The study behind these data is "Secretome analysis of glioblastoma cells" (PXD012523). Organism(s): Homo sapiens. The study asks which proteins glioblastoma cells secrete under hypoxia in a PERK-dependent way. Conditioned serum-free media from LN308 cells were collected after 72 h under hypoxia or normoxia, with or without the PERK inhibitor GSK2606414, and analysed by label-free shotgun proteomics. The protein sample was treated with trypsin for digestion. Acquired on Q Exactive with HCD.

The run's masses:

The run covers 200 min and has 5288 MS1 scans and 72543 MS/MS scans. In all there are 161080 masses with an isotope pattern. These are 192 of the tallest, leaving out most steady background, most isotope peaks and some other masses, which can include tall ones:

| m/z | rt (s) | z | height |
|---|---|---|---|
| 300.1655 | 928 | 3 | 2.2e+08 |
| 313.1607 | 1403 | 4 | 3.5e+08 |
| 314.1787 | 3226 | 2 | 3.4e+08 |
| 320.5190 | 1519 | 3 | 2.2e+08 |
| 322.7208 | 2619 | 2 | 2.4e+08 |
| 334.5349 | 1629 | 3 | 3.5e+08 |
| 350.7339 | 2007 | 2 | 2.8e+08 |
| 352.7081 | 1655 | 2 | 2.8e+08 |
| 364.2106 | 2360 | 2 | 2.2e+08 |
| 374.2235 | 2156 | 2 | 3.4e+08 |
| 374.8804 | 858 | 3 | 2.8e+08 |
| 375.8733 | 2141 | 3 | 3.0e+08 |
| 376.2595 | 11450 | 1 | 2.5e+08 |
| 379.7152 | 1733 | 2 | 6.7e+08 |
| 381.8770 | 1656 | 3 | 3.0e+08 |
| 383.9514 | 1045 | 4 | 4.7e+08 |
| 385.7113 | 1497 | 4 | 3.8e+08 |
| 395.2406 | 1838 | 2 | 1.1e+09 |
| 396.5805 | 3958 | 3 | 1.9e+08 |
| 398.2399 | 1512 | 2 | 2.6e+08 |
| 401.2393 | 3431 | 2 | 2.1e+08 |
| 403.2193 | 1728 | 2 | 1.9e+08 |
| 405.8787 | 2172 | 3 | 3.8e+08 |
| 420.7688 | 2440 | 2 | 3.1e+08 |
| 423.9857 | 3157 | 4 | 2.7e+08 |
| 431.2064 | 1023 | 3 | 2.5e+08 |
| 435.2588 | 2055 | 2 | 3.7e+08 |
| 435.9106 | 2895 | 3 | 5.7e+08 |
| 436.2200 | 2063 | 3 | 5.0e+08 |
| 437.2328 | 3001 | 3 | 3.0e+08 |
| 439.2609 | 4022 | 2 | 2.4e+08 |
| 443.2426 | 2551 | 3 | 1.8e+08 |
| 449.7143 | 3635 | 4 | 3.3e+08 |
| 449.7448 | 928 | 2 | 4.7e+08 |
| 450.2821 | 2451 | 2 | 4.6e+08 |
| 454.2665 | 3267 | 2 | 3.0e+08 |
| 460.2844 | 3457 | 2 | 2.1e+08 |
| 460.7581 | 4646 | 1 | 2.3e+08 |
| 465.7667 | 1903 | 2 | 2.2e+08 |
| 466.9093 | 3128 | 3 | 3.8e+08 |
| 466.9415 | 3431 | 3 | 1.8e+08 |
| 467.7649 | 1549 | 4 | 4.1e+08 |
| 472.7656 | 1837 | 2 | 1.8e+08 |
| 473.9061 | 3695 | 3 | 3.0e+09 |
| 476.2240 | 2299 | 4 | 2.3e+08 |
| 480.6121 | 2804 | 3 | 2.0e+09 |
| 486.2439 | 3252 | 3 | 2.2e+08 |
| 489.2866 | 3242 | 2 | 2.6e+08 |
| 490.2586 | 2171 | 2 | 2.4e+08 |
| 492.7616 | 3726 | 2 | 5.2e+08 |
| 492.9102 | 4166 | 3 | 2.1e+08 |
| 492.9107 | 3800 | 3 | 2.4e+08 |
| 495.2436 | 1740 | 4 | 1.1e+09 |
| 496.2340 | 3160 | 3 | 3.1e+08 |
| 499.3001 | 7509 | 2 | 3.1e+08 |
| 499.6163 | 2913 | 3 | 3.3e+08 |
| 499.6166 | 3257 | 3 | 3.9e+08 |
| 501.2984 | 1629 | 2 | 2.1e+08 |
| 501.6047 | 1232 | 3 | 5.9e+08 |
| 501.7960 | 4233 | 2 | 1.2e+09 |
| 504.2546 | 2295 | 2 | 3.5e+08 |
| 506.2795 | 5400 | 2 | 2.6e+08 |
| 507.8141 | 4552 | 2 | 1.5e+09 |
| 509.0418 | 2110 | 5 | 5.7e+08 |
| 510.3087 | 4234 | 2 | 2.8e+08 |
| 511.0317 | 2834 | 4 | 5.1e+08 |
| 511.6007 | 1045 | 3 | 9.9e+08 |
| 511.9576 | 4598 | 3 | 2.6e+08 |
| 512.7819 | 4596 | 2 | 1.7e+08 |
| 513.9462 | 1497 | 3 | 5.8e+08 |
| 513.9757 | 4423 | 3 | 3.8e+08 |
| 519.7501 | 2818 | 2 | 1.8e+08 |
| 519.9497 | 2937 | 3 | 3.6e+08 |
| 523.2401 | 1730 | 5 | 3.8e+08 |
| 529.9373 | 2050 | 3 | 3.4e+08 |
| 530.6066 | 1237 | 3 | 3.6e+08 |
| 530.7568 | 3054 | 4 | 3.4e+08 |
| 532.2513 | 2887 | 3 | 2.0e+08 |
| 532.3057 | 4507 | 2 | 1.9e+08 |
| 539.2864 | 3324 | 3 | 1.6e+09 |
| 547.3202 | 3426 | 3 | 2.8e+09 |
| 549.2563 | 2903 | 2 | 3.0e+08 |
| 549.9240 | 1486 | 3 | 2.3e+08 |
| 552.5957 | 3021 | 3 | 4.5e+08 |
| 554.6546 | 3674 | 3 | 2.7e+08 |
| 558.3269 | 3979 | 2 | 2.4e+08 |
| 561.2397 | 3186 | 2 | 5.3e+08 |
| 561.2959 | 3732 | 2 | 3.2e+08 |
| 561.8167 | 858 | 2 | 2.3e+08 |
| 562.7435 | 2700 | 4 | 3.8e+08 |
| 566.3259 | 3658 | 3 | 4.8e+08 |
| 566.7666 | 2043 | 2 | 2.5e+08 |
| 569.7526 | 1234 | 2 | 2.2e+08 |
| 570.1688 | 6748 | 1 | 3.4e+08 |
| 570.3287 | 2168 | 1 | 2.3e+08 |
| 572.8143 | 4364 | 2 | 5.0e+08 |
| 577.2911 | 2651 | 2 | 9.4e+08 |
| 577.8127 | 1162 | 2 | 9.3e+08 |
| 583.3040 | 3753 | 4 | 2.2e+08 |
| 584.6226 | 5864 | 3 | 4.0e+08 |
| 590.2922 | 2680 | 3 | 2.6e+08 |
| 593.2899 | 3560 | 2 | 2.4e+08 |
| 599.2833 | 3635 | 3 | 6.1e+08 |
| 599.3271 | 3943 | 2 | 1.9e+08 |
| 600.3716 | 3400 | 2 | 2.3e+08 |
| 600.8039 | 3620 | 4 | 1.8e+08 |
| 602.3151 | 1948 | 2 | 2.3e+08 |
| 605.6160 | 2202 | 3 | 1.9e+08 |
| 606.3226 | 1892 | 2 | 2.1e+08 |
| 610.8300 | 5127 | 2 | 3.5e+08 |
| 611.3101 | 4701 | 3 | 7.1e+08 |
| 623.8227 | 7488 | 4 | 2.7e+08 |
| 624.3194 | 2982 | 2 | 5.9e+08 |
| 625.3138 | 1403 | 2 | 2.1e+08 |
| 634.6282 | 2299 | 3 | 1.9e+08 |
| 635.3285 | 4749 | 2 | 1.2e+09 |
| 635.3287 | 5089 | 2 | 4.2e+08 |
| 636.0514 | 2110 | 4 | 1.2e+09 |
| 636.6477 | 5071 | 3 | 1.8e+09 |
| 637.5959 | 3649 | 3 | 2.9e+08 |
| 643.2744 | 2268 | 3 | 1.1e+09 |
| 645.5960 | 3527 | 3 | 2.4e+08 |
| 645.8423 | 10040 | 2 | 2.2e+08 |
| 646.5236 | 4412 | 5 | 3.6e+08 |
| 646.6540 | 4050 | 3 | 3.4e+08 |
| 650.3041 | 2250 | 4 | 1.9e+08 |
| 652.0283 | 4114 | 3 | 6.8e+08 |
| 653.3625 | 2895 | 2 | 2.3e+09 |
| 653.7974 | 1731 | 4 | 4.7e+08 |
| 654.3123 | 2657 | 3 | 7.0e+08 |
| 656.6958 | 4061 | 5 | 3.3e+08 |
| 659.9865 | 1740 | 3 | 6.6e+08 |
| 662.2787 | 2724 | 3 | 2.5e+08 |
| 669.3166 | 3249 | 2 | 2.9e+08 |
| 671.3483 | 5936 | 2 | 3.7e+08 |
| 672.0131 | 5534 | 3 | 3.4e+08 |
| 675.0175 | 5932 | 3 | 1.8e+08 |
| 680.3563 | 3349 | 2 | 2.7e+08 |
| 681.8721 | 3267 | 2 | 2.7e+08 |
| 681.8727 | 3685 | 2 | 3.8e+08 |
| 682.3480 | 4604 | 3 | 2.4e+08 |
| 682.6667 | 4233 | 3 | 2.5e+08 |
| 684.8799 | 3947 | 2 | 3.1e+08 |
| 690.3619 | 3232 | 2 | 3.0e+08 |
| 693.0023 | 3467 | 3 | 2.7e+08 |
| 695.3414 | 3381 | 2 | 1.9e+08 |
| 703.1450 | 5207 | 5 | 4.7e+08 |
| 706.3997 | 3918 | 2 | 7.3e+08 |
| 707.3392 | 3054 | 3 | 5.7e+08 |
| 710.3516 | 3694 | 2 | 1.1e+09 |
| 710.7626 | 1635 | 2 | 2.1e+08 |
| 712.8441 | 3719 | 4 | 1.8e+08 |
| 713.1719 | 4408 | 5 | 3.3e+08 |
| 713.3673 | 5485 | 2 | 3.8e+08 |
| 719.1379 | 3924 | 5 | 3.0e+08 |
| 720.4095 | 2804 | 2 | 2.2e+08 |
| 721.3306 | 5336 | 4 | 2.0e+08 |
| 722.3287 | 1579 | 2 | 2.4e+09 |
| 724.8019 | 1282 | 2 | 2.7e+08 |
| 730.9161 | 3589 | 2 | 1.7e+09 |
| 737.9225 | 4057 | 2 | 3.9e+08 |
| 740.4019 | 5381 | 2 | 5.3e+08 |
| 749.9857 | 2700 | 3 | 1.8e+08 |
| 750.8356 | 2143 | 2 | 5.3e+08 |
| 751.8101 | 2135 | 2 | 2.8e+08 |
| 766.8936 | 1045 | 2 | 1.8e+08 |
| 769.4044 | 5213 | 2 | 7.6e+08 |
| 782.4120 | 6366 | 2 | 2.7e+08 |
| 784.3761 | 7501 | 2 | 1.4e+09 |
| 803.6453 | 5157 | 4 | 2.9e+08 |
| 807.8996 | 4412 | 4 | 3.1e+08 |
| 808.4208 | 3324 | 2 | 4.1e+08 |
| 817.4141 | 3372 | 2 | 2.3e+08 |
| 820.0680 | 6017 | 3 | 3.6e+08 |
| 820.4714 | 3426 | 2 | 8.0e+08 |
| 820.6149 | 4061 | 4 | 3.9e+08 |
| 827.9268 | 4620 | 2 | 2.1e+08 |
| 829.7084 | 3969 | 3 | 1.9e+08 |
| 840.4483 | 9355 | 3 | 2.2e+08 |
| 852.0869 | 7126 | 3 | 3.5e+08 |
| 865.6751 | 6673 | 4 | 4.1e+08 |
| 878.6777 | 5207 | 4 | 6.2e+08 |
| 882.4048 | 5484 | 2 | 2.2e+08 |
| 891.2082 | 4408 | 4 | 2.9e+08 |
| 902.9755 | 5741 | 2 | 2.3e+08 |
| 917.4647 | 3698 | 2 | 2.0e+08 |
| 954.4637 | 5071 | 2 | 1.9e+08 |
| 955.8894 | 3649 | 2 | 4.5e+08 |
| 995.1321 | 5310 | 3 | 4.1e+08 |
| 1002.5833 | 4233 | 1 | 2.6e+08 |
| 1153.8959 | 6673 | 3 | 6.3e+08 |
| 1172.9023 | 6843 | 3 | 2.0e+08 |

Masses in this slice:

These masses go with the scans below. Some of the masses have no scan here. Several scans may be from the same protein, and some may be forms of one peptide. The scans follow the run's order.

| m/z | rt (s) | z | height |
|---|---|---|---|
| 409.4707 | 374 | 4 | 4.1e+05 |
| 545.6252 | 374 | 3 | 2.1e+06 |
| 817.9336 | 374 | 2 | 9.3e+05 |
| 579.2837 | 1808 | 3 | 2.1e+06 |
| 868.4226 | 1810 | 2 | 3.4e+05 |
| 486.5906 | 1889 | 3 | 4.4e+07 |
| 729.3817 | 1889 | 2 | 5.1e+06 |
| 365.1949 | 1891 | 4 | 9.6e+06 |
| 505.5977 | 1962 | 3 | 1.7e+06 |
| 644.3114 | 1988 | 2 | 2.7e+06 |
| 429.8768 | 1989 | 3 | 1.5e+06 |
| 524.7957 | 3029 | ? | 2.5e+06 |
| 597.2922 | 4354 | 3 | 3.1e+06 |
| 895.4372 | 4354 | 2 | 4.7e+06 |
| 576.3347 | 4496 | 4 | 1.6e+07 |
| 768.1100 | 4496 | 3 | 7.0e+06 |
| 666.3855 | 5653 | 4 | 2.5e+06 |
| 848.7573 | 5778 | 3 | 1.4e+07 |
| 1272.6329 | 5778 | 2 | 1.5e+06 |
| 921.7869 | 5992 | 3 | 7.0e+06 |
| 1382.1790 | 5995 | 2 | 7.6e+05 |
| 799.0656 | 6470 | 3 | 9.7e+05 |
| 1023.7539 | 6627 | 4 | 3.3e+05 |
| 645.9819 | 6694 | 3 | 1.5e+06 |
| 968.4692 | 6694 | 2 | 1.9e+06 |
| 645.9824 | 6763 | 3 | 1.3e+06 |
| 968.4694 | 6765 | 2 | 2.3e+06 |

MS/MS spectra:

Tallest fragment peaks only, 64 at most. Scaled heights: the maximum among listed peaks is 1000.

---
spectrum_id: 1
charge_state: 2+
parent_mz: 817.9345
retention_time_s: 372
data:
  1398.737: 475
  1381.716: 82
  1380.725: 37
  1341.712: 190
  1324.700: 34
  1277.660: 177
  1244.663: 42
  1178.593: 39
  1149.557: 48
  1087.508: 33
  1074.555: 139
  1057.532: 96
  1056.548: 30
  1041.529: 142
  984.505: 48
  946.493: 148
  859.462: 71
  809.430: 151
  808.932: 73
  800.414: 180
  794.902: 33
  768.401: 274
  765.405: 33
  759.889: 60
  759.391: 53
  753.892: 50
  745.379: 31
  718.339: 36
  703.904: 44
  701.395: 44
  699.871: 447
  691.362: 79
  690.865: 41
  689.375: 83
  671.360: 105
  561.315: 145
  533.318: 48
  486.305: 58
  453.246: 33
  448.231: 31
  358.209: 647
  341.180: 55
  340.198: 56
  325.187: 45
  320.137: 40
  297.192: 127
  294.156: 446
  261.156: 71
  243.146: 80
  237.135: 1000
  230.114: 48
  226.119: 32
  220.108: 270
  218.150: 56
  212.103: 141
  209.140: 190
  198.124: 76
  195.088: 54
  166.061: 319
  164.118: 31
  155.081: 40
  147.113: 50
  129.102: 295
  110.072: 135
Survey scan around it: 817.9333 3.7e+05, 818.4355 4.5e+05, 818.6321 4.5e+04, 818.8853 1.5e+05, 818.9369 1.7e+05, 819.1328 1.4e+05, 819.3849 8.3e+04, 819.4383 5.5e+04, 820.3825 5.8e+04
Call: VHGPGIQSGTTNKPNK - very strong, 99%
Source protein: Filamin-A (FLNA, P21333)
Assignments:
ion	m/z
imm H	110.072
y1-18	129.102
y1	147.113
int(GP)	155.081
int(HG)	195.088
a2	209.140
int(PN)	212.103
b2	237.135
y2-18	243.146
y2	261.156
b3	294.156
int(GPGI)	325.187
y3-18	340.198
y3-17	341.180
y3	358.209
b5	448.231
y4	486.305
a6	533.318
b6	561.315
y13^2	671.360
b7	689.375
y14-18^2	690.865
y14-17^2	691.362
y14^2	699.871
y6	701.395
y15-17^2	759.889
y15^2	768.401
precursor-18^2	808.932
y8	859.462
y9	946.493
y10-18	1056.548
y10-17	1057.532
y10	1074.555
b12	1149.557
y12	1244.663
b13	1277.660
y13	1341.712
y14-18	1380.725
y14-17	1381.716
y14	1398.737

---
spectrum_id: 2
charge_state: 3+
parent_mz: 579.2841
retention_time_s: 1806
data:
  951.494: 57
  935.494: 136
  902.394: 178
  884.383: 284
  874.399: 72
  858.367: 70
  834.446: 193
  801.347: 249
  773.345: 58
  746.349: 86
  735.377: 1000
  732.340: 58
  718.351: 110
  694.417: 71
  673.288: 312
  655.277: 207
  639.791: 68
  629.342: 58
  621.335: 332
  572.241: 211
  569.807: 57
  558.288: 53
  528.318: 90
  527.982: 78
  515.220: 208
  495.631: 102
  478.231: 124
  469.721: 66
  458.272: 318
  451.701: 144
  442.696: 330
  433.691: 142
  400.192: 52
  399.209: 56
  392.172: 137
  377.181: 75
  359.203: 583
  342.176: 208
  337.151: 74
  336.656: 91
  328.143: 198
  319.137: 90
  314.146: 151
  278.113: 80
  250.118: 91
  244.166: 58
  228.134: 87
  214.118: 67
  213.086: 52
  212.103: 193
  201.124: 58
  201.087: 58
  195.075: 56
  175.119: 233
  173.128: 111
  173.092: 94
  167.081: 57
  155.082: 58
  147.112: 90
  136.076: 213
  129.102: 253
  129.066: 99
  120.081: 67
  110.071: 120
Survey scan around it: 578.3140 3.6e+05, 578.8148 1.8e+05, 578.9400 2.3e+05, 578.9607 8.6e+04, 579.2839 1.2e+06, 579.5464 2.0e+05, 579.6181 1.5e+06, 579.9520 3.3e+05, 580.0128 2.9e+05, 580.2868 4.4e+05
Call: VDNADGTQTVNYVPSR - strong, 90%
Source protein: Filamin-A (FLNA, P21333)
Assignments:
ion	m/z
imm Y	136.076
int(TV-28)	173.128
y1	175.119
int(TV)	201.124
int(VN)	214.118
int(NY-28)	250.118
int(NY)	278.113
y3-17	342.176
y3	359.203
int(VNY)	377.181
y4	458.272
int(TVNY)	478.231
y5	621.335
y6-17	718.351
y6	735.377
y7	834.446
b9-18	884.383
y8	935.494

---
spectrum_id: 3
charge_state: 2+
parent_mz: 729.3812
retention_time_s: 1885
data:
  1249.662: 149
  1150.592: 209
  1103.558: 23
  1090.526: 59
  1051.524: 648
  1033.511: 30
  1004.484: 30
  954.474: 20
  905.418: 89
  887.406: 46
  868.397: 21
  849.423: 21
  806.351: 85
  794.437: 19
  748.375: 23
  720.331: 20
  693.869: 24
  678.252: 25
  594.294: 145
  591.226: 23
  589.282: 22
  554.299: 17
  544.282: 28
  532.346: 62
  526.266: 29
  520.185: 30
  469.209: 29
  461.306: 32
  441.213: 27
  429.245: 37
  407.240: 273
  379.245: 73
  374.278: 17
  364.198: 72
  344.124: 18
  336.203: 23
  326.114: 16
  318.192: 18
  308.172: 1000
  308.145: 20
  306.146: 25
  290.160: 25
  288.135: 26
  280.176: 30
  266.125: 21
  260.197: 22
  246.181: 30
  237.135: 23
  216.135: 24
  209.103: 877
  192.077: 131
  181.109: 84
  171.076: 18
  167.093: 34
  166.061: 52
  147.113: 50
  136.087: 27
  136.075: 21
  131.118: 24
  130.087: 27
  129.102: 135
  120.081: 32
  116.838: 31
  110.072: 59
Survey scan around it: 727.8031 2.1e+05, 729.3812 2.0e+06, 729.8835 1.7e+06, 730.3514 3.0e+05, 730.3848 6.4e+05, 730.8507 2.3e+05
Call: AHVVPC[+57.0215]FDASKVK - very strong, 99%
Source protein: Filamin-A (FLNA, P21333)
Assignments:
ion	m/z
imm H	110.072
imm F	120.081
y1-18	129.102
y1-17	130.087
y1	147.113
a2	181.109
b2	209.103
int(SK)	216.135
int(HV)	237.135
y2	246.181
a3	280.176
b3-18	290.160
b3	308.172
int(HVV)	336.203
y3	374.278
a4	379.245
b4	407.240
y4	461.306
int(PC[+57.0215]FD)	520.185
y9^2	526.266
y5	532.346
int(PC[+57.0215]FDA)	591.226
int(PC[+57.0215]FDAS)	678.252
y12^2	693.869
y7	794.437
y8	954.474
y9-18	1033.511
y9	1051.524
y10	1150.592
y11	1249.662

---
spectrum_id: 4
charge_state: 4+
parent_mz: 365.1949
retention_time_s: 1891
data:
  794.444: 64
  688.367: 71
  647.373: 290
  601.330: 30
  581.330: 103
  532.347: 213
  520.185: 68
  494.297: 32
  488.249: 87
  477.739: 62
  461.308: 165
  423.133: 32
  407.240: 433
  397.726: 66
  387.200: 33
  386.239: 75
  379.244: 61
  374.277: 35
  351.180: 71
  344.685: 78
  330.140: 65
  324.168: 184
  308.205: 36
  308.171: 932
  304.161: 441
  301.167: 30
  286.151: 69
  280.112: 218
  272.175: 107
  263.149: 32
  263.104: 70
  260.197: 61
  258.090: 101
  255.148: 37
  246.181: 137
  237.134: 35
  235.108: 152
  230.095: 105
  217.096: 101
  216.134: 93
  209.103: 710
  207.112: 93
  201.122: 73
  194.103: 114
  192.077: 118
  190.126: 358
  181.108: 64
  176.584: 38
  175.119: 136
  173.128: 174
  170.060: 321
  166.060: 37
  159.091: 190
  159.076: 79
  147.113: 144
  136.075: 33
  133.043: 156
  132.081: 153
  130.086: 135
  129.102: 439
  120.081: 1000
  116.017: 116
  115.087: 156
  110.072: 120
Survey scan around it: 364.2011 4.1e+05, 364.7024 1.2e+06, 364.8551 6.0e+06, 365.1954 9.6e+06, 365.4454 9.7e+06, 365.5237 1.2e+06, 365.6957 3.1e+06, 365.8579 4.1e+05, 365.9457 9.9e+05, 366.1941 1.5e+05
Same neutral mass as scan 3, in a different charge state and at about the same time. Recurring here: scan 3's b3, b4, y1, y2, y3, y4, y5 and y7.
Call: AHVVPC[+57.0215]FDASKVK - very strong, 99%
Source protein: Filamin-A (FLNA, P21333)
Assignments:
ion	m/z
imm H	110.072
imm F	120.081
y1-18	129.102
y1-17	130.086
imm C(cam)	133.043
y1	147.113
int(AS)	159.076
a2	181.108
b2	209.103
int(SK)	216.134
int(PC[+57.0215]-28)	230.095
int(FD-28)	235.108
int(HV)	237.134
y2	246.181
int(PC[+57.0215])	258.090
int(FD)	263.104
b3	308.171
y9^3	351.180
y3	374.277
a4	379.244
int(ASKV)	386.239
y7^2	397.726
b4	407.240
int(C[+57.0215]FD)	423.133
y4	461.308
y8^2	477.739
int(PC[+57.0215]FD)	520.185
y5	532.347
y6	647.373
y7	794.444

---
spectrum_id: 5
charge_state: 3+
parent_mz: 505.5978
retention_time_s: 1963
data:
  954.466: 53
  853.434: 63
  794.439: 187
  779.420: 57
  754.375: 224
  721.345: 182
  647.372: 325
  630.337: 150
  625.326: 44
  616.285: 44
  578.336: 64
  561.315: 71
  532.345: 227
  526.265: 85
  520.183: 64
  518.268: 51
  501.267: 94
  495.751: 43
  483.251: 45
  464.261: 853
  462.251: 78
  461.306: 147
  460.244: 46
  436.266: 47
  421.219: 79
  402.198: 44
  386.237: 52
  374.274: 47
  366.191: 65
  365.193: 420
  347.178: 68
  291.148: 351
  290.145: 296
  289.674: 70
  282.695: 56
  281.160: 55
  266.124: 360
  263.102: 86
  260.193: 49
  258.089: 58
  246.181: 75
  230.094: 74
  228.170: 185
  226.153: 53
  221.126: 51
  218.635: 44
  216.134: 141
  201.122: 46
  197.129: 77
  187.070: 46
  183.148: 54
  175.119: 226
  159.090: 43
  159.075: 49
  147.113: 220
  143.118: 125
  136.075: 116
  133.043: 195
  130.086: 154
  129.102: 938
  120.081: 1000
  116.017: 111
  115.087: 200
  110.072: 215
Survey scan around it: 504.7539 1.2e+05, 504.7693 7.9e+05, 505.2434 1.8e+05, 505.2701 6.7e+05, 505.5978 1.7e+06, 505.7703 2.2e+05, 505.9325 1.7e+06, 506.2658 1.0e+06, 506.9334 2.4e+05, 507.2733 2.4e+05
Compared with scan 4, the neutral mass is about 57.02 Da heavier. The peaks in common include scan 4's y1, y2, y3, y4, y5, y6 and y7. Moved by the same mass: scan 4's b2 to 266.124, b3 to 365.193, b4 to 464.261.
Call: [+57.0215]-AHVVPC[+57.0215]FDASKVK - weak, 55%; else AH[+57.0215]VVPC[+57.0215]FDASKVK - very weak, 15%; else something unlisted - very weak, 30%
Same sequence; the site is what is uncertain.
Source protein: Filamin-A (FLNA, P21333), if the peptide is right
Assignments for the first candidate:
ion	m/z
imm H	110.072
imm F	120.081
y1-18	129.102
y1-17	130.086
imm C(cam)	133.043
y1	147.113
int(AS)	159.075
int(DA)	187.070
int(VP)	197.129
int(SK)	216.134
y2-18	228.170
int(PC[+57.0215]-28)	230.094
y2	246.181
int(PC[+57.0215])	258.089
int(FD)	263.102
b2	266.124
b5^2	281.160
b3-18	347.178
b3	365.193
y3	374.274
int(ASKV)	386.237
int(DASK)	402.198
a4	436.266
y4	461.306
b4	464.261
int(PC[+57.0215]FD)	520.183
y9^2	526.265
y5	532.345
b5	561.315
y11^2	625.326
y6-17	630.337
y6	647.372
b6	721.345
y7	794.439
y8	954.466

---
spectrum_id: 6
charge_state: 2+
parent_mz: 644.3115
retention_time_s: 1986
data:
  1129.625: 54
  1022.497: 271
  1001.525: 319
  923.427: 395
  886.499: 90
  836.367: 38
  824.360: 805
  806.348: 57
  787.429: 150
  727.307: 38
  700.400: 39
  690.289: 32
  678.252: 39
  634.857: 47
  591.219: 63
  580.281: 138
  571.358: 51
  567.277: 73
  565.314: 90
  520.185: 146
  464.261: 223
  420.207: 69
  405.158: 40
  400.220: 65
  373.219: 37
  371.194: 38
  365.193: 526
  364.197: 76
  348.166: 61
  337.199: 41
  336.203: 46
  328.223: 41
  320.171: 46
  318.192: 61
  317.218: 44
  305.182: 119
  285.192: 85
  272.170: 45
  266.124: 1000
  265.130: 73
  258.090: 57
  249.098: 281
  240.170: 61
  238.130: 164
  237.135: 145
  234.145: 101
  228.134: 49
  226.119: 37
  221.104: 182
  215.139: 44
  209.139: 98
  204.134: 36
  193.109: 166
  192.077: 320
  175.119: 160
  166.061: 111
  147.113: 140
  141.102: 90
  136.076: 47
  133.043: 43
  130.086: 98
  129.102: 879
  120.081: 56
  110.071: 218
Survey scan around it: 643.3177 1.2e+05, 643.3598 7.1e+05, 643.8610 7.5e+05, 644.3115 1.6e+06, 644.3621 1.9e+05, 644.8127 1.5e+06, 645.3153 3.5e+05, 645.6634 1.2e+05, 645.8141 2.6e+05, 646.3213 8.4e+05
Call: [+57.0215]-AHVVPC[+57.0215]FDASK - strong, 85%; else something unlisted - very weak, 15%
Source protein: Filamin-A (FLNA, P21333)
Assignments:
ion	m/z
imm H	110.071
imm F	120.081
y1-18	129.102
y1-17	130.086
imm C(cam)	133.043
y1	147.113
int(HV-28)	209.139
y2	234.145
int(HV)	237.135
a2	238.130
int(PC[+57.0215])	258.090
b2	266.124
y3	305.182
int(HVV)	336.203
a3	337.199
b3	365.193
int(PC[+57.0215]F)	405.158
y4	420.207
b4	464.261
int(PC[+57.0215]FD)	520.185
y5	567.277
y10^2	580.281
int(PC[+57.0215]FDA)	591.219
int(PC[+57.0215]FDAS)	678.252
y6	727.307
y7-18	806.348
y7	824.360
y8	923.427
y9	1022.497

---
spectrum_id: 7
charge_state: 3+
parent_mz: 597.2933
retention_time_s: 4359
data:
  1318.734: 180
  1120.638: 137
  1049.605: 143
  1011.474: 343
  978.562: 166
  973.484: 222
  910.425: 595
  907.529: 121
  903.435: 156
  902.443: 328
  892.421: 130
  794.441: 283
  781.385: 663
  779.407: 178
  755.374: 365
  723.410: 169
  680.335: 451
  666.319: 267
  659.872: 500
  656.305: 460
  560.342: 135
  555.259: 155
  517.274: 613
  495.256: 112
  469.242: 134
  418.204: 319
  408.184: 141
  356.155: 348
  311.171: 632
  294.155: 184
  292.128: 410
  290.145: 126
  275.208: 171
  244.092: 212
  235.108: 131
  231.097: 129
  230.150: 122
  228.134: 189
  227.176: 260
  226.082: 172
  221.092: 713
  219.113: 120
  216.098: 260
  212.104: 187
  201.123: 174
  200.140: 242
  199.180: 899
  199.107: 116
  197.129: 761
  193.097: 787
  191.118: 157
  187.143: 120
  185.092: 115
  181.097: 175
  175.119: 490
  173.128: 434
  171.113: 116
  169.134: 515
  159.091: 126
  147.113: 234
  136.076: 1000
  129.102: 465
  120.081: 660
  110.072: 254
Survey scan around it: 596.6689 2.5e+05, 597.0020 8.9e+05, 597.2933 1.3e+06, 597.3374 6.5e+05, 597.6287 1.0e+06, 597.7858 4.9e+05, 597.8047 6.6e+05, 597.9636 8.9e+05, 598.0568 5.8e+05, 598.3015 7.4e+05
Call: [+26.0157]-VANPSGNLTETYVQDR - strong, 85%; else something unlisted - very weak, 15%
Source protein: Filamin-A (FLNA, P21333)
Assignments:
ion	m/z
imm Y	136.076
a2	169.134
y1	175.119
b2	197.129
y2	290.145
b3	311.171
int(NPSG)	356.155
y3	418.204
int(PSGNL)	469.242
b5	495.256
y4	517.274
b7	666.319
y5	680.335
b8	779.407
y6	781.385
y7-18	892.421
y7	910.425
y8	1011.474

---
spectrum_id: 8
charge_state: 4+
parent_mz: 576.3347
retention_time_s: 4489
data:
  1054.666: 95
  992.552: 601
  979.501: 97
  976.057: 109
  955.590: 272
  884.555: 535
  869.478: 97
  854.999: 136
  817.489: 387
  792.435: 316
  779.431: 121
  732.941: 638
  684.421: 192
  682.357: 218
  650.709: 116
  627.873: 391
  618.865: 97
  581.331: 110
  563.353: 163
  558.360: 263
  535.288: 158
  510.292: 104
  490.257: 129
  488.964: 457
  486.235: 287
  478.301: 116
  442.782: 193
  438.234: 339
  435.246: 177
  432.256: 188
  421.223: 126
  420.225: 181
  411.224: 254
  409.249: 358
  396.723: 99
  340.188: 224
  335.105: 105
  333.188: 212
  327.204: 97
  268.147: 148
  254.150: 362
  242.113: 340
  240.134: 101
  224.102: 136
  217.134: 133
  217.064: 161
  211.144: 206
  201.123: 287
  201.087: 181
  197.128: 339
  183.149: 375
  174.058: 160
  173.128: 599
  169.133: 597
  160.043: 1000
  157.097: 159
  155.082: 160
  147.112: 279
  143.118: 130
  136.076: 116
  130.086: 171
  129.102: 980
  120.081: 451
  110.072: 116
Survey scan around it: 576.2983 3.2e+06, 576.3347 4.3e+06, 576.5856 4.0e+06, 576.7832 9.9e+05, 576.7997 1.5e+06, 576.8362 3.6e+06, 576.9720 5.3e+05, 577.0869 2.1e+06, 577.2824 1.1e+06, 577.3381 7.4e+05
Call: GVPVPGSPFPLEAVAPTKPSKVK - very strong, 99%
Source protein: Filamin-A (FLNA, P21333)
Assignments:
ion	m/z
imm F	120.081
a2	129.102
y1-17	130.086
y1	147.112
b2	157.097
int(PGS-18)	224.102
int(PGS)	242.113
b3	254.150
int(PTK)	327.204
int(PLE)	340.188
int(PLEA)	411.224
b5-18	432.256
int(PVPGS)	438.234
y8^2	442.782
y9^2	478.301
int(PGSPF)	486.235
y14^3	488.964
int(PLEAV)	510.292
int(PVPGSP)	535.288
y5	558.360
y11^2	563.353
int(PLEAVA)	581.331
y12-18^2	618.865
y12^2	627.873
y19^3	650.709
y13^2	684.421
y14^2	732.941
y16^2	854.999
y8	884.555
y9	955.590
y10	1054.666

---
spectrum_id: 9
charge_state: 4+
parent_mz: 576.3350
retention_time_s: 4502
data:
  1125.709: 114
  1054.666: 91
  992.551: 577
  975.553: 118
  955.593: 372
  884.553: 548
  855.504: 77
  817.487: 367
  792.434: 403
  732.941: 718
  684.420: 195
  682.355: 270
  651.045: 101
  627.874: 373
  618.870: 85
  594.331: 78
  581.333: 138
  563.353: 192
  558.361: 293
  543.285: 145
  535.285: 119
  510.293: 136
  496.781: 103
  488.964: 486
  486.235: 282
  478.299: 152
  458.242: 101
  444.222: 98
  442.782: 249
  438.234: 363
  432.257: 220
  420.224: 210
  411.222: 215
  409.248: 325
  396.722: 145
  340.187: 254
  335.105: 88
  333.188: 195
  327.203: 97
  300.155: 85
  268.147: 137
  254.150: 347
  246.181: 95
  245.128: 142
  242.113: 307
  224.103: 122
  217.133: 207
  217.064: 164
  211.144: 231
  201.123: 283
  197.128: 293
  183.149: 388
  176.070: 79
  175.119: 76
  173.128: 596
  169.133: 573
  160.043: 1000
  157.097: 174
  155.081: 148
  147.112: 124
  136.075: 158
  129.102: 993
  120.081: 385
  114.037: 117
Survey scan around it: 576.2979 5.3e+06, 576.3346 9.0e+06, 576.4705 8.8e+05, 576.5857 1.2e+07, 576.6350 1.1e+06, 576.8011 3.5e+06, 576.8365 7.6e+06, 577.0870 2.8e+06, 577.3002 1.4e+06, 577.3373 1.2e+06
Same precursor as scan 8 and at about the same time. The peaks in common include scan 8's y9, y9^2, y10, y11^2, y12^2, y13^2, y14^2 and y14^3.
Call: GVPVPGSPFPLEAVAPTKPSKVK - very strong, 99%
Source protein: Filamin-A (FLNA, P21333)
Assignments:
ion	m/z
imm F	120.081
a2	129.102
y1	147.112
b2	157.097
int(PGS-18)	224.103
int(PGS)	242.113
y2	246.181
b3	254.150
int(EAV)	300.155
int(PTK)	327.203
int(PLE)	340.187
int(PLEA)	411.222
b5-18	432.257
int(PVPGS)	438.234
y8^2	442.782
y9^2	478.299
int(PGSPF)	486.235
y14^3	488.964
int(PLEAV)	510.293
int(PVPGSP)	535.285
y5	558.361
y11^2	563.353
int(PLEAVA)	581.333
y12-18^2	618.870
y12^2	627.874
y13^2	684.420
y14^2	732.941
y8	884.553
y9	955.593
y19^2	975.553
y10	1054.666
y11	1125.709

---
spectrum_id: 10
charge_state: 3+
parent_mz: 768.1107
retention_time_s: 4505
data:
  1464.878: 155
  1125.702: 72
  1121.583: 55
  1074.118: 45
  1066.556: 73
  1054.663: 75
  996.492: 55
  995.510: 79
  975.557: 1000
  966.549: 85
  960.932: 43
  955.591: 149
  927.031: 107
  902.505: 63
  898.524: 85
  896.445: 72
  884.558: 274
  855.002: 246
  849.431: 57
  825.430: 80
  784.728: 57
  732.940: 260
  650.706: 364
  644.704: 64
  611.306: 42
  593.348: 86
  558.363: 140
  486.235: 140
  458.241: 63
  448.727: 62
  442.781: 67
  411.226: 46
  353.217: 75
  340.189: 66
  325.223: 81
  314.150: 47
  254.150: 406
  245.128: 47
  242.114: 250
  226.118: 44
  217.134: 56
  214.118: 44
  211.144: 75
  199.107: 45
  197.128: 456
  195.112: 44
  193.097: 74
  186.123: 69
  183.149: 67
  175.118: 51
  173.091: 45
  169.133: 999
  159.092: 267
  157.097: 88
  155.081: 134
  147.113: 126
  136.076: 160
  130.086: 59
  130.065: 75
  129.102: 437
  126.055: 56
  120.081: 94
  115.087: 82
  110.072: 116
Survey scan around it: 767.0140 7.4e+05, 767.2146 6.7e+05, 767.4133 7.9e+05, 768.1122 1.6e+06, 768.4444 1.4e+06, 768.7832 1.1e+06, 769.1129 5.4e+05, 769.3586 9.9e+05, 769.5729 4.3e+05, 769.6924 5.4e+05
Same neutral mass as scan 8, at another charge and at about the same time. Shared peaks include scan 8's y1, y5, y8, y8^2, y9, y10, y14^2 and y16^2.
Call: GVPVPGSPFPLEAVAPTKPSKVK - very strong, 99%
Source protein: Filamin-A (FLNA, P21333)
Assignments:
ion	m/z
imm F	120.081
a2	129.102
y1-17	130.086
y1	147.113
int(PG)	155.081
b2	157.097
int(VP-28)	169.133
int(PL-28)	183.149
int(VP)	197.128
int(PT)	199.107
int(PL)	211.144
int(PF-28)	217.134
int(PGS)	242.114
int(PF)	245.128
b3	254.150
a4	325.223
int(PLE)	340.189
b4	353.217
int(PLEA)	411.226
y8^2	442.781
int(PGSPF)	486.235
y5	558.363
y14^2	732.940
y16^2	855.002
y8	884.558
y17^2	898.524
y18^2	927.031
y9	955.591
y19-18^2	966.549
y19^2	975.557
y10	1054.663
y11	1125.702
y14	1464.878

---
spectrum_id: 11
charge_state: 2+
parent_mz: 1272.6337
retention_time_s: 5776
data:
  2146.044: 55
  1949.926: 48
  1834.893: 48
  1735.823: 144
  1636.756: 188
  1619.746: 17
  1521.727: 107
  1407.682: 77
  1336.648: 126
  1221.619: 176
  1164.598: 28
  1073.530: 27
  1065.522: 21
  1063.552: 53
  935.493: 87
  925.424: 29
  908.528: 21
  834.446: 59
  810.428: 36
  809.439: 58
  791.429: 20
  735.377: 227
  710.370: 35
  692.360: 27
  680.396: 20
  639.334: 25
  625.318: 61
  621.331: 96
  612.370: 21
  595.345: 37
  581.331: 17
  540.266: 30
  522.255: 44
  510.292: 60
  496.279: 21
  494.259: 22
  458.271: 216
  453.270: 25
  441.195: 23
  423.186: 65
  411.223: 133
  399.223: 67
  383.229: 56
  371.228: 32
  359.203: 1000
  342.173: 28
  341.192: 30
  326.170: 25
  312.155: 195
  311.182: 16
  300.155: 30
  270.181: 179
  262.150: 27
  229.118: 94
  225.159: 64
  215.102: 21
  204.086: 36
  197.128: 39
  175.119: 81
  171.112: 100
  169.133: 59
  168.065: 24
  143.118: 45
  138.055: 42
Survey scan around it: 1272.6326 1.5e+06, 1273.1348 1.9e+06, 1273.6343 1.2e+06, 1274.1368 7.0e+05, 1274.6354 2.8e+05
Against scan 2, the neutral mass is about 808.42 Da heavier. The peaks in common include that scan's y1, y3, y4, y5, y6, y7 and y8.
Call: GLVEPVDVVDNADGTQTVNYVPSR - very strong, 99%
Source protein: Filamin-A (FLNA, P21333)
Assignments:
ion	m/z
a2	143.118
int(PV-28)	169.133
b2	171.112
y1	175.119
int(PV)	197.128
int(VD)	215.102
int(VE)	229.118
y2	262.150
b3	270.181
int(PVD)	312.155
int(VEP)	326.170
y3-18	341.192
y3-17	342.173
y3	359.203
a4	371.228
b4	399.223
int(PVDV)	411.223
int(EPVD)	441.195
y4	458.271
b5	496.279
int(PVDVV)	510.292
b6	595.345
y5	621.331
int(PVDVVD)	625.318
b7-18	692.360
b7	710.370
y6	735.377
b8-18	791.429
b8	809.439
y7	834.446
y8	935.493
y9	1063.552
y20^2	1073.530
y10	1164.598
y11	1221.619
y12	1336.648
y13	1407.682
y14	1521.727
y15	1636.756
y16	1735.823
y17	1834.893
y18	1949.926
y20	2146.044

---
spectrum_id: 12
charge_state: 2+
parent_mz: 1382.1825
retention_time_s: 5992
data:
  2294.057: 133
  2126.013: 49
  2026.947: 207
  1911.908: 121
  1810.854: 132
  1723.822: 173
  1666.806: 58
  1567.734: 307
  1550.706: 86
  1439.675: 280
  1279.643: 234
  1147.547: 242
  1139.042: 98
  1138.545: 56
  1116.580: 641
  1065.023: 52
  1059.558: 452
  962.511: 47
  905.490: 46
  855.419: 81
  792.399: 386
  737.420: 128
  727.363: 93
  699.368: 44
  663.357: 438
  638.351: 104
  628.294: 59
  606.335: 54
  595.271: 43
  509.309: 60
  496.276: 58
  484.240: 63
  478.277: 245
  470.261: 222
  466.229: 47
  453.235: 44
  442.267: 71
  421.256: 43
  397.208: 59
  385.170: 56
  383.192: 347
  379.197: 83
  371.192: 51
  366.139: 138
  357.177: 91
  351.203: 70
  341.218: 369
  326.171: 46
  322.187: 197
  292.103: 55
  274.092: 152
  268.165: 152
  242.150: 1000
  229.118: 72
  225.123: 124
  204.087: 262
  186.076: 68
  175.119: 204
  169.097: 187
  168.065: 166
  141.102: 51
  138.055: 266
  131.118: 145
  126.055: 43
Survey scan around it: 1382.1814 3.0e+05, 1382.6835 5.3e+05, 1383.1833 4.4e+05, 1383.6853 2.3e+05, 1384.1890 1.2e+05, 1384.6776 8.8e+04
Call: LQVEPAVDTSGVQC[+57.0215]YGPGIEGQGVFR - strong, 90%
Source protein: Filamin-A (FLNA, P21333)
Assignments:
ion	m/z
int(PA-28)	141.102
int(PA)	169.097
y1	175.119
b2-17	225.123
int(VE)	229.118
b2	242.150
int(PAV)	268.165
y2	322.187
int(VEP)	326.171
b3	341.218
int(QVE)	357.177
int(PAVD)	383.192
int(VEPA)	397.208
y3	421.256
a4	442.267
b4-17	453.235
b4	470.261
y4	478.277
int(PAVDT)	484.240
y5	606.335
b6	638.351
y6	663.357
b7	737.420
y7	792.399
y8	905.490
y9	962.511
y10	1059.558
y11	1116.580
y22-18^2	1138.545
y22-17^2	1139.042
y22^2	1147.547
y12	1279.643
y13	1439.675
y14-17	1550.706
y14	1567.734
y15	1666.806
y16	1723.822
y17	1810.854
y18	1911.908
y19	2026.947
y20	2126.013

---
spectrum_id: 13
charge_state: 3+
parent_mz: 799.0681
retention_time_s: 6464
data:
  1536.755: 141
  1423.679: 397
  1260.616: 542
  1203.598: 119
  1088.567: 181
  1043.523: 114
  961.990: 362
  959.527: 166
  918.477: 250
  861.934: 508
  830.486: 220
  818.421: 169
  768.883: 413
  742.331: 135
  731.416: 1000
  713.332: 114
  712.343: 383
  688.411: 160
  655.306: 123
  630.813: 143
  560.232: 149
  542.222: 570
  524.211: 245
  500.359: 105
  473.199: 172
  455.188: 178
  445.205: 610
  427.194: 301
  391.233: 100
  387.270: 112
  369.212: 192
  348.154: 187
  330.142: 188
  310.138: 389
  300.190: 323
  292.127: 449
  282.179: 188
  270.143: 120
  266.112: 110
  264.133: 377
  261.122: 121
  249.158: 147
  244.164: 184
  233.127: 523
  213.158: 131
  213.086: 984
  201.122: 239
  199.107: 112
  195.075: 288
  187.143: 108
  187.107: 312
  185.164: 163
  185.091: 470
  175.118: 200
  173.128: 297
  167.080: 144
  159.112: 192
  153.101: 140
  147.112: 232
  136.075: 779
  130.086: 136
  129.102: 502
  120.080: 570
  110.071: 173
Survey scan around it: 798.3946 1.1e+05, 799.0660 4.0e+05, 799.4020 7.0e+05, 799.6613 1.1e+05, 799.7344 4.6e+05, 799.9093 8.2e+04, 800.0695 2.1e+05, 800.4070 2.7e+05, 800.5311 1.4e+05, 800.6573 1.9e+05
Call: [+26.0157]-EGPYSISVLYGDEEVPRSPFK - strong, 85%; else something unlisted - very weak, 15%
Source protein: Filamin-A (FLNA, P21333)
Assignments:
ion	m/z
imm F	120.080
y1-18	129.102
y1-17	130.086
imm Y	136.075
y1	147.112
int(SV-28)	159.112
int(SI-28)	173.128
a2	185.091
int(VL-28)	185.164
int(SV)	187.107
b2-18	195.075
int(SI)	201.122
b2	213.086
int(VL)	213.158
int(PY-28)	233.127
int(PY)	261.122
int(ISV-18)	282.179
b3-18	292.127
int(ISV)	300.190
b3	310.138
int(PYS-18)	330.142
int(PYS)	348.154
y3	391.233
a4	445.205
b4-18	455.188
b4	473.199
b5-18	542.222
b5	560.232
y11^2	630.813
b6-18	655.306
y12^2	712.343
y6	731.416
b7-18	742.331
y13^2	768.883
y14^2	818.421
y7	830.486
y15^2	861.934
y16^2	918.477
y8	959.527
y17^2	961.990
y18^2	1043.523
y9	1088.567
y10	1203.598
y11	1260.616
y12	1423.679
y13	1536.755

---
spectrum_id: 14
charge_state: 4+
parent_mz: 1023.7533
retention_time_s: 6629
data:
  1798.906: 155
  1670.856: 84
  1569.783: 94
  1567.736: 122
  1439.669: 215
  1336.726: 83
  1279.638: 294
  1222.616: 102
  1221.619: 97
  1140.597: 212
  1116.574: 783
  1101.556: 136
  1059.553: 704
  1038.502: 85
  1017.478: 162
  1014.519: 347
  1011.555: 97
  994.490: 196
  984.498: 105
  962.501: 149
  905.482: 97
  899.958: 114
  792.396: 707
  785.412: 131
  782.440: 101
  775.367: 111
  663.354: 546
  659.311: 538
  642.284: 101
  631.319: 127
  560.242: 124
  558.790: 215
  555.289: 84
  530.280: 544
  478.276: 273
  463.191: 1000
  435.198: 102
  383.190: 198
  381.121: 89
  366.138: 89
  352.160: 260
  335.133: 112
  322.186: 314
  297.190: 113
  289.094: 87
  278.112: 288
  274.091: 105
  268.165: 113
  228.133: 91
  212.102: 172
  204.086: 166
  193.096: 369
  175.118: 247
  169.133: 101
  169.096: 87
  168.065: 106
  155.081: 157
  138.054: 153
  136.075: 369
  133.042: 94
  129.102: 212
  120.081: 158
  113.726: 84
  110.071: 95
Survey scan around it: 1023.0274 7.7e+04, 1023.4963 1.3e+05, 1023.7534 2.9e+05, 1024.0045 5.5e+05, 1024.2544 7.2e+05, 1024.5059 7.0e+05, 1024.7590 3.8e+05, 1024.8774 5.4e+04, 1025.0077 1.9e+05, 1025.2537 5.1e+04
Against scan 12, this peptide measures about 1328.63 Da heavier. The peaks in common include that scan's y7, y8, y9, y10, y11, y12, y13 and y14. Shifted by that mass: that scan's b4 to 1798.906 (b16 here).
Call: [+57.0215]-YGGQPVPNFPSKLQVEPAVDTSGVQC[+57.0215]YGPGIEGQGVFR - moderate, 70%; else something unlisted - very weak, 30%
Source protein: Filamin-A (FLNA, P21333), if the peptide is right
Assignments:
ion	m/z
imm F	120.081
imm C(cam)	133.042
imm Y	136.075
int(GP)	155.081
int(PA)	169.096
y1	175.118
a1	193.096
int(PN)	212.102
int(QV)	228.133
int(PAV)	268.165
b2	278.112
int(QC[+57.0215])	289.094
y2	322.186
b3	335.133
int(C[+57.0215]YG)	381.121
int(PAVD)	383.190
a4	435.198
b4	463.191
y4	478.276
y10^2	530.280
int(PVPNF)	555.289
y11^2	558.790
b5	560.242
y12-18^2	631.319
b6-17	642.284
b6	659.311
y6	663.354
y7-17	775.367
y7	792.396
b16^2	899.958
y8	905.482
y9	962.501
b9	1017.478
y10	1059.553
y11	1116.574
y12	1279.638
y13	1439.669
y14	1567.736
b16	1798.906

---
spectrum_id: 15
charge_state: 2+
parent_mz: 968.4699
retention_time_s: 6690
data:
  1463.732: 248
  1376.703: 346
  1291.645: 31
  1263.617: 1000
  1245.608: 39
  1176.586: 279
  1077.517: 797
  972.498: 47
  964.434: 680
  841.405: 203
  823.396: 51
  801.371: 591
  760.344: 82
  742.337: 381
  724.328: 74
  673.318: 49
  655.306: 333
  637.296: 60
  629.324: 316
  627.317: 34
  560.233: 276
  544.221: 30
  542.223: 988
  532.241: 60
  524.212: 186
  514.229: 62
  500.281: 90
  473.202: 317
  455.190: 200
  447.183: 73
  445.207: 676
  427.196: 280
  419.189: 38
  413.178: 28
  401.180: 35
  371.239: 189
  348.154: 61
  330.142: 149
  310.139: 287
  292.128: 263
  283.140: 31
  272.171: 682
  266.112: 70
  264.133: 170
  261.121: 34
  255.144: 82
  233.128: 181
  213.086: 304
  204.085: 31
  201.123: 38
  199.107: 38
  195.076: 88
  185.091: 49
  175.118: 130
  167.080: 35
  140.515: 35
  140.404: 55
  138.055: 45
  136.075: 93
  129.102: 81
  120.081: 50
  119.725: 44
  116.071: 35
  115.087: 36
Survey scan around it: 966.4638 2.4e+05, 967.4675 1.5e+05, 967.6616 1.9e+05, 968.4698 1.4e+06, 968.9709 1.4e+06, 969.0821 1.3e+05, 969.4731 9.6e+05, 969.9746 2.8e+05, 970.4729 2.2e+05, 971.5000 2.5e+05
Against scan 13, this peptide measures about 459.26 Da lighter. Shared peaks include that scan's b2, b3, b4 and b5. Moved by the same mass: scan 13's y8 to 500.281 (y4 here), y9 to 629.324 (y5 here), y11 to 801.371 (y7 here), y12 to 964.434 (y8 here), y13 to 1077.517 (y9 here).
Call: [+26.0157]-EGPYSISVLYGDEEVPR - strong, 85%; else something unlisted - very weak, 15%
Source protein: Filamin-A (FLNA, P21333)
Assignments:
ion	m/z
imm Y	136.075
y1	175.118
a2	185.091
b2-18	195.076
int(SI)	201.123
b2	213.086
int(PY-28)	233.128
y2-17	255.144
int(PY)	261.121
y2	272.171
b3-18	292.128
b3	310.139
int(PYS-18)	330.142
int(PYS)	348.154
y3	371.239
a4	445.207
b4-18	455.190
b4	473.202
y4	500.281
a5	532.241
b5-18	542.223
b5	560.233
y5	629.324
b6-18	655.306
b6	673.318
b7-18	742.337
b7	760.344
y7	801.371
b8-18	841.405
y8	964.434
b9	972.498
y9	1077.517
y10	1176.586
y11-18	1245.608
y11	1263.617
y12	1376.703
y13	1463.732

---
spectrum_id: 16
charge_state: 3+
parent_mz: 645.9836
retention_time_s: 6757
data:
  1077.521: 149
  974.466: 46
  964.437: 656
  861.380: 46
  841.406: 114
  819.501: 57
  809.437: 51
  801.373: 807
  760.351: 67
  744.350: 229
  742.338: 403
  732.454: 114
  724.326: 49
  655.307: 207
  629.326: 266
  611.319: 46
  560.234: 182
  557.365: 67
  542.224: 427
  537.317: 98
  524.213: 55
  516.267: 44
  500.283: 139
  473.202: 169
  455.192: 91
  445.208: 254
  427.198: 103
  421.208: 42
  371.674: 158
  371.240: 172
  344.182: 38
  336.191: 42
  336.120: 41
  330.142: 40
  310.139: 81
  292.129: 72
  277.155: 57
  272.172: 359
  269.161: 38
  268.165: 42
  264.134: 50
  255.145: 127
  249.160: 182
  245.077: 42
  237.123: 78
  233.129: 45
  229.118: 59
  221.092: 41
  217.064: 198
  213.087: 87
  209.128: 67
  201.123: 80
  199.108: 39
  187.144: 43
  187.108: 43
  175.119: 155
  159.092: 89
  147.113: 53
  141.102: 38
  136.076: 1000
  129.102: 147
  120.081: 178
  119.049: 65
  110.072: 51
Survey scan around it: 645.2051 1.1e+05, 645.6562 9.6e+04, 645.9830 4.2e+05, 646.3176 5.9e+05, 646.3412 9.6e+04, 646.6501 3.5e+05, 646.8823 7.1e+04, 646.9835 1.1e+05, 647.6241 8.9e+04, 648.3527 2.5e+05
The same neutral mass as scan 15, at another charge. The peaks in common include that scan's y1, y2, y3, y4, y5, y7, y8 and y9.
Call: [+26.0157]-EGPYSISVLYGDEEVPR - strong, 90%
Source protein: Filamin-A (FLNA, P21333)
Assignments:
ion	m/z
imm Y	136.076
y1	175.119
int(SV)	187.108
int(SI)	201.123
b2	213.087
int(YG)	221.092
int(EV)	229.118
int(DE)	245.077
int(LY-28)	249.160
y2-17	255.145
y2	272.172
int(LY)	277.155
b3-18	292.129
b3	310.139
int(YGD)	336.120
y3	371.240
a4	445.208
b4-18	455.192
b4	473.202
y4	500.283
b5-18	542.224
b5	560.234
y5-18	611.319
y5	629.326
b6-18	655.307
b7-18	742.338
y6	744.350
b7	760.351
y7	801.373
b8-18	841.406
y8	964.437
y9	1077.521

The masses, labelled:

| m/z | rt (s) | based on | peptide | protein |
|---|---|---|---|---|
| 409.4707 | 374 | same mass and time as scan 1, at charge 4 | VHGPGIQSGTTNKPNK | FLNA |
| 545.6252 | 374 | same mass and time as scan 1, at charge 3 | VHGPGIQSGTTNKPNK | FLNA |
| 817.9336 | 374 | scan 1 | VHGPGIQSGTTNKPNK | FLNA |
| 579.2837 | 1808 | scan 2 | VDNADGTQTVNYVPSR | FLNA |
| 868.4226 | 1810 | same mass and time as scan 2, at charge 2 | VDNADGTQTVNYVPSR | FLNA |
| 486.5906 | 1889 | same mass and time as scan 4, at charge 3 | AHVVPC[+57.0215]FDASKVK | FLNA |
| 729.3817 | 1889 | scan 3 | AHVVPC[+57.0215]FDASKVK | FLNA |
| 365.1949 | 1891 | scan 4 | AHVVPC[+57.0215]FDASKVK | FLNA |
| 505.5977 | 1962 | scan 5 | [+57.0215]-AHVVPC[+57.0215]FDASKVK (uncertain) | FLNA, if the peptide is right |
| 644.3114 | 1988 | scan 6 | [+57.0215]-AHVVPC[+57.0215]FDASK | FLNA |
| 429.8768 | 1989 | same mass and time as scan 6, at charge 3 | [+57.0215]-AHVVPC[+57.0215]FDASK | FLNA |
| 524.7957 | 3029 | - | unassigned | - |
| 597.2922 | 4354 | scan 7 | [+26.0157]-VANPSGNLTETYVQDR | FLNA |
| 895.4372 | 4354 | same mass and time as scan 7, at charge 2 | [+26.0157]-VANPSGNLTETYVQDR | FLNA |
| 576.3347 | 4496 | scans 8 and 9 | GVPVPGSPFPLEAVAPTKPSKVK | FLNA |
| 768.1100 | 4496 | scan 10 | GVPVPGSPFPLEAVAPTKPSKVK | FLNA |
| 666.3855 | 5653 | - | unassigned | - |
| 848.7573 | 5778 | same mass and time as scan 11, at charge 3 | GLVEPVDVVDNADGTQTVNYVPSR | FLNA |
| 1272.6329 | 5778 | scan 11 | GLVEPVDVVDNADGTQTVNYVPSR | FLNA |
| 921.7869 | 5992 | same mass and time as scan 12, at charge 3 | LQVEPAVDTSGVQC[+57.0215]YGPGIEGQGVFR | FLNA |
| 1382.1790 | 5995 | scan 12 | LQVEPAVDTSGVQC[+57.0215]YGPGIEGQGVFR | FLNA |
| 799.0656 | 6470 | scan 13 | [+26.0157]-EGPYSISVLYGDEEVPRSPFK | FLNA |
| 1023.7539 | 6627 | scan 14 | [+57.0215]-YGGQPVPNFPSKLQVEPAVDTSGVQC[+57.0215]YGPGIEGQGVFR (uncertain) | FLNA, if the peptide is right |
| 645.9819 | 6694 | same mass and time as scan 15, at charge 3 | [+26.0157]-EGPYSISVLYGDEEVPR | FLNA |
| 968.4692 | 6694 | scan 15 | [+26.0157]-EGPYSISVLYGDEEVPR | FLNA |
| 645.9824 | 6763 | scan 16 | [+26.0157]-EGPYSISVLYGDEEVPR | FLNA |
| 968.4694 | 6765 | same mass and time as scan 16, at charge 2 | [+26.0157]-EGPYSISVLYGDEEVPR | FLNA |

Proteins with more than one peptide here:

- Scans 1, 2, 3, 4, 6, 7, 8, 9, 10, 11, 12, 13, 15 and 16: 10 peptides of Filamin-A (FLNA, P21333). These scans cover residues 1049-1071, 1152-1164, 1247-1272, 1297-1312, 1360-1375 and 1492-1536 of its 2647 residues. Scans 5 and 14 may belong here too.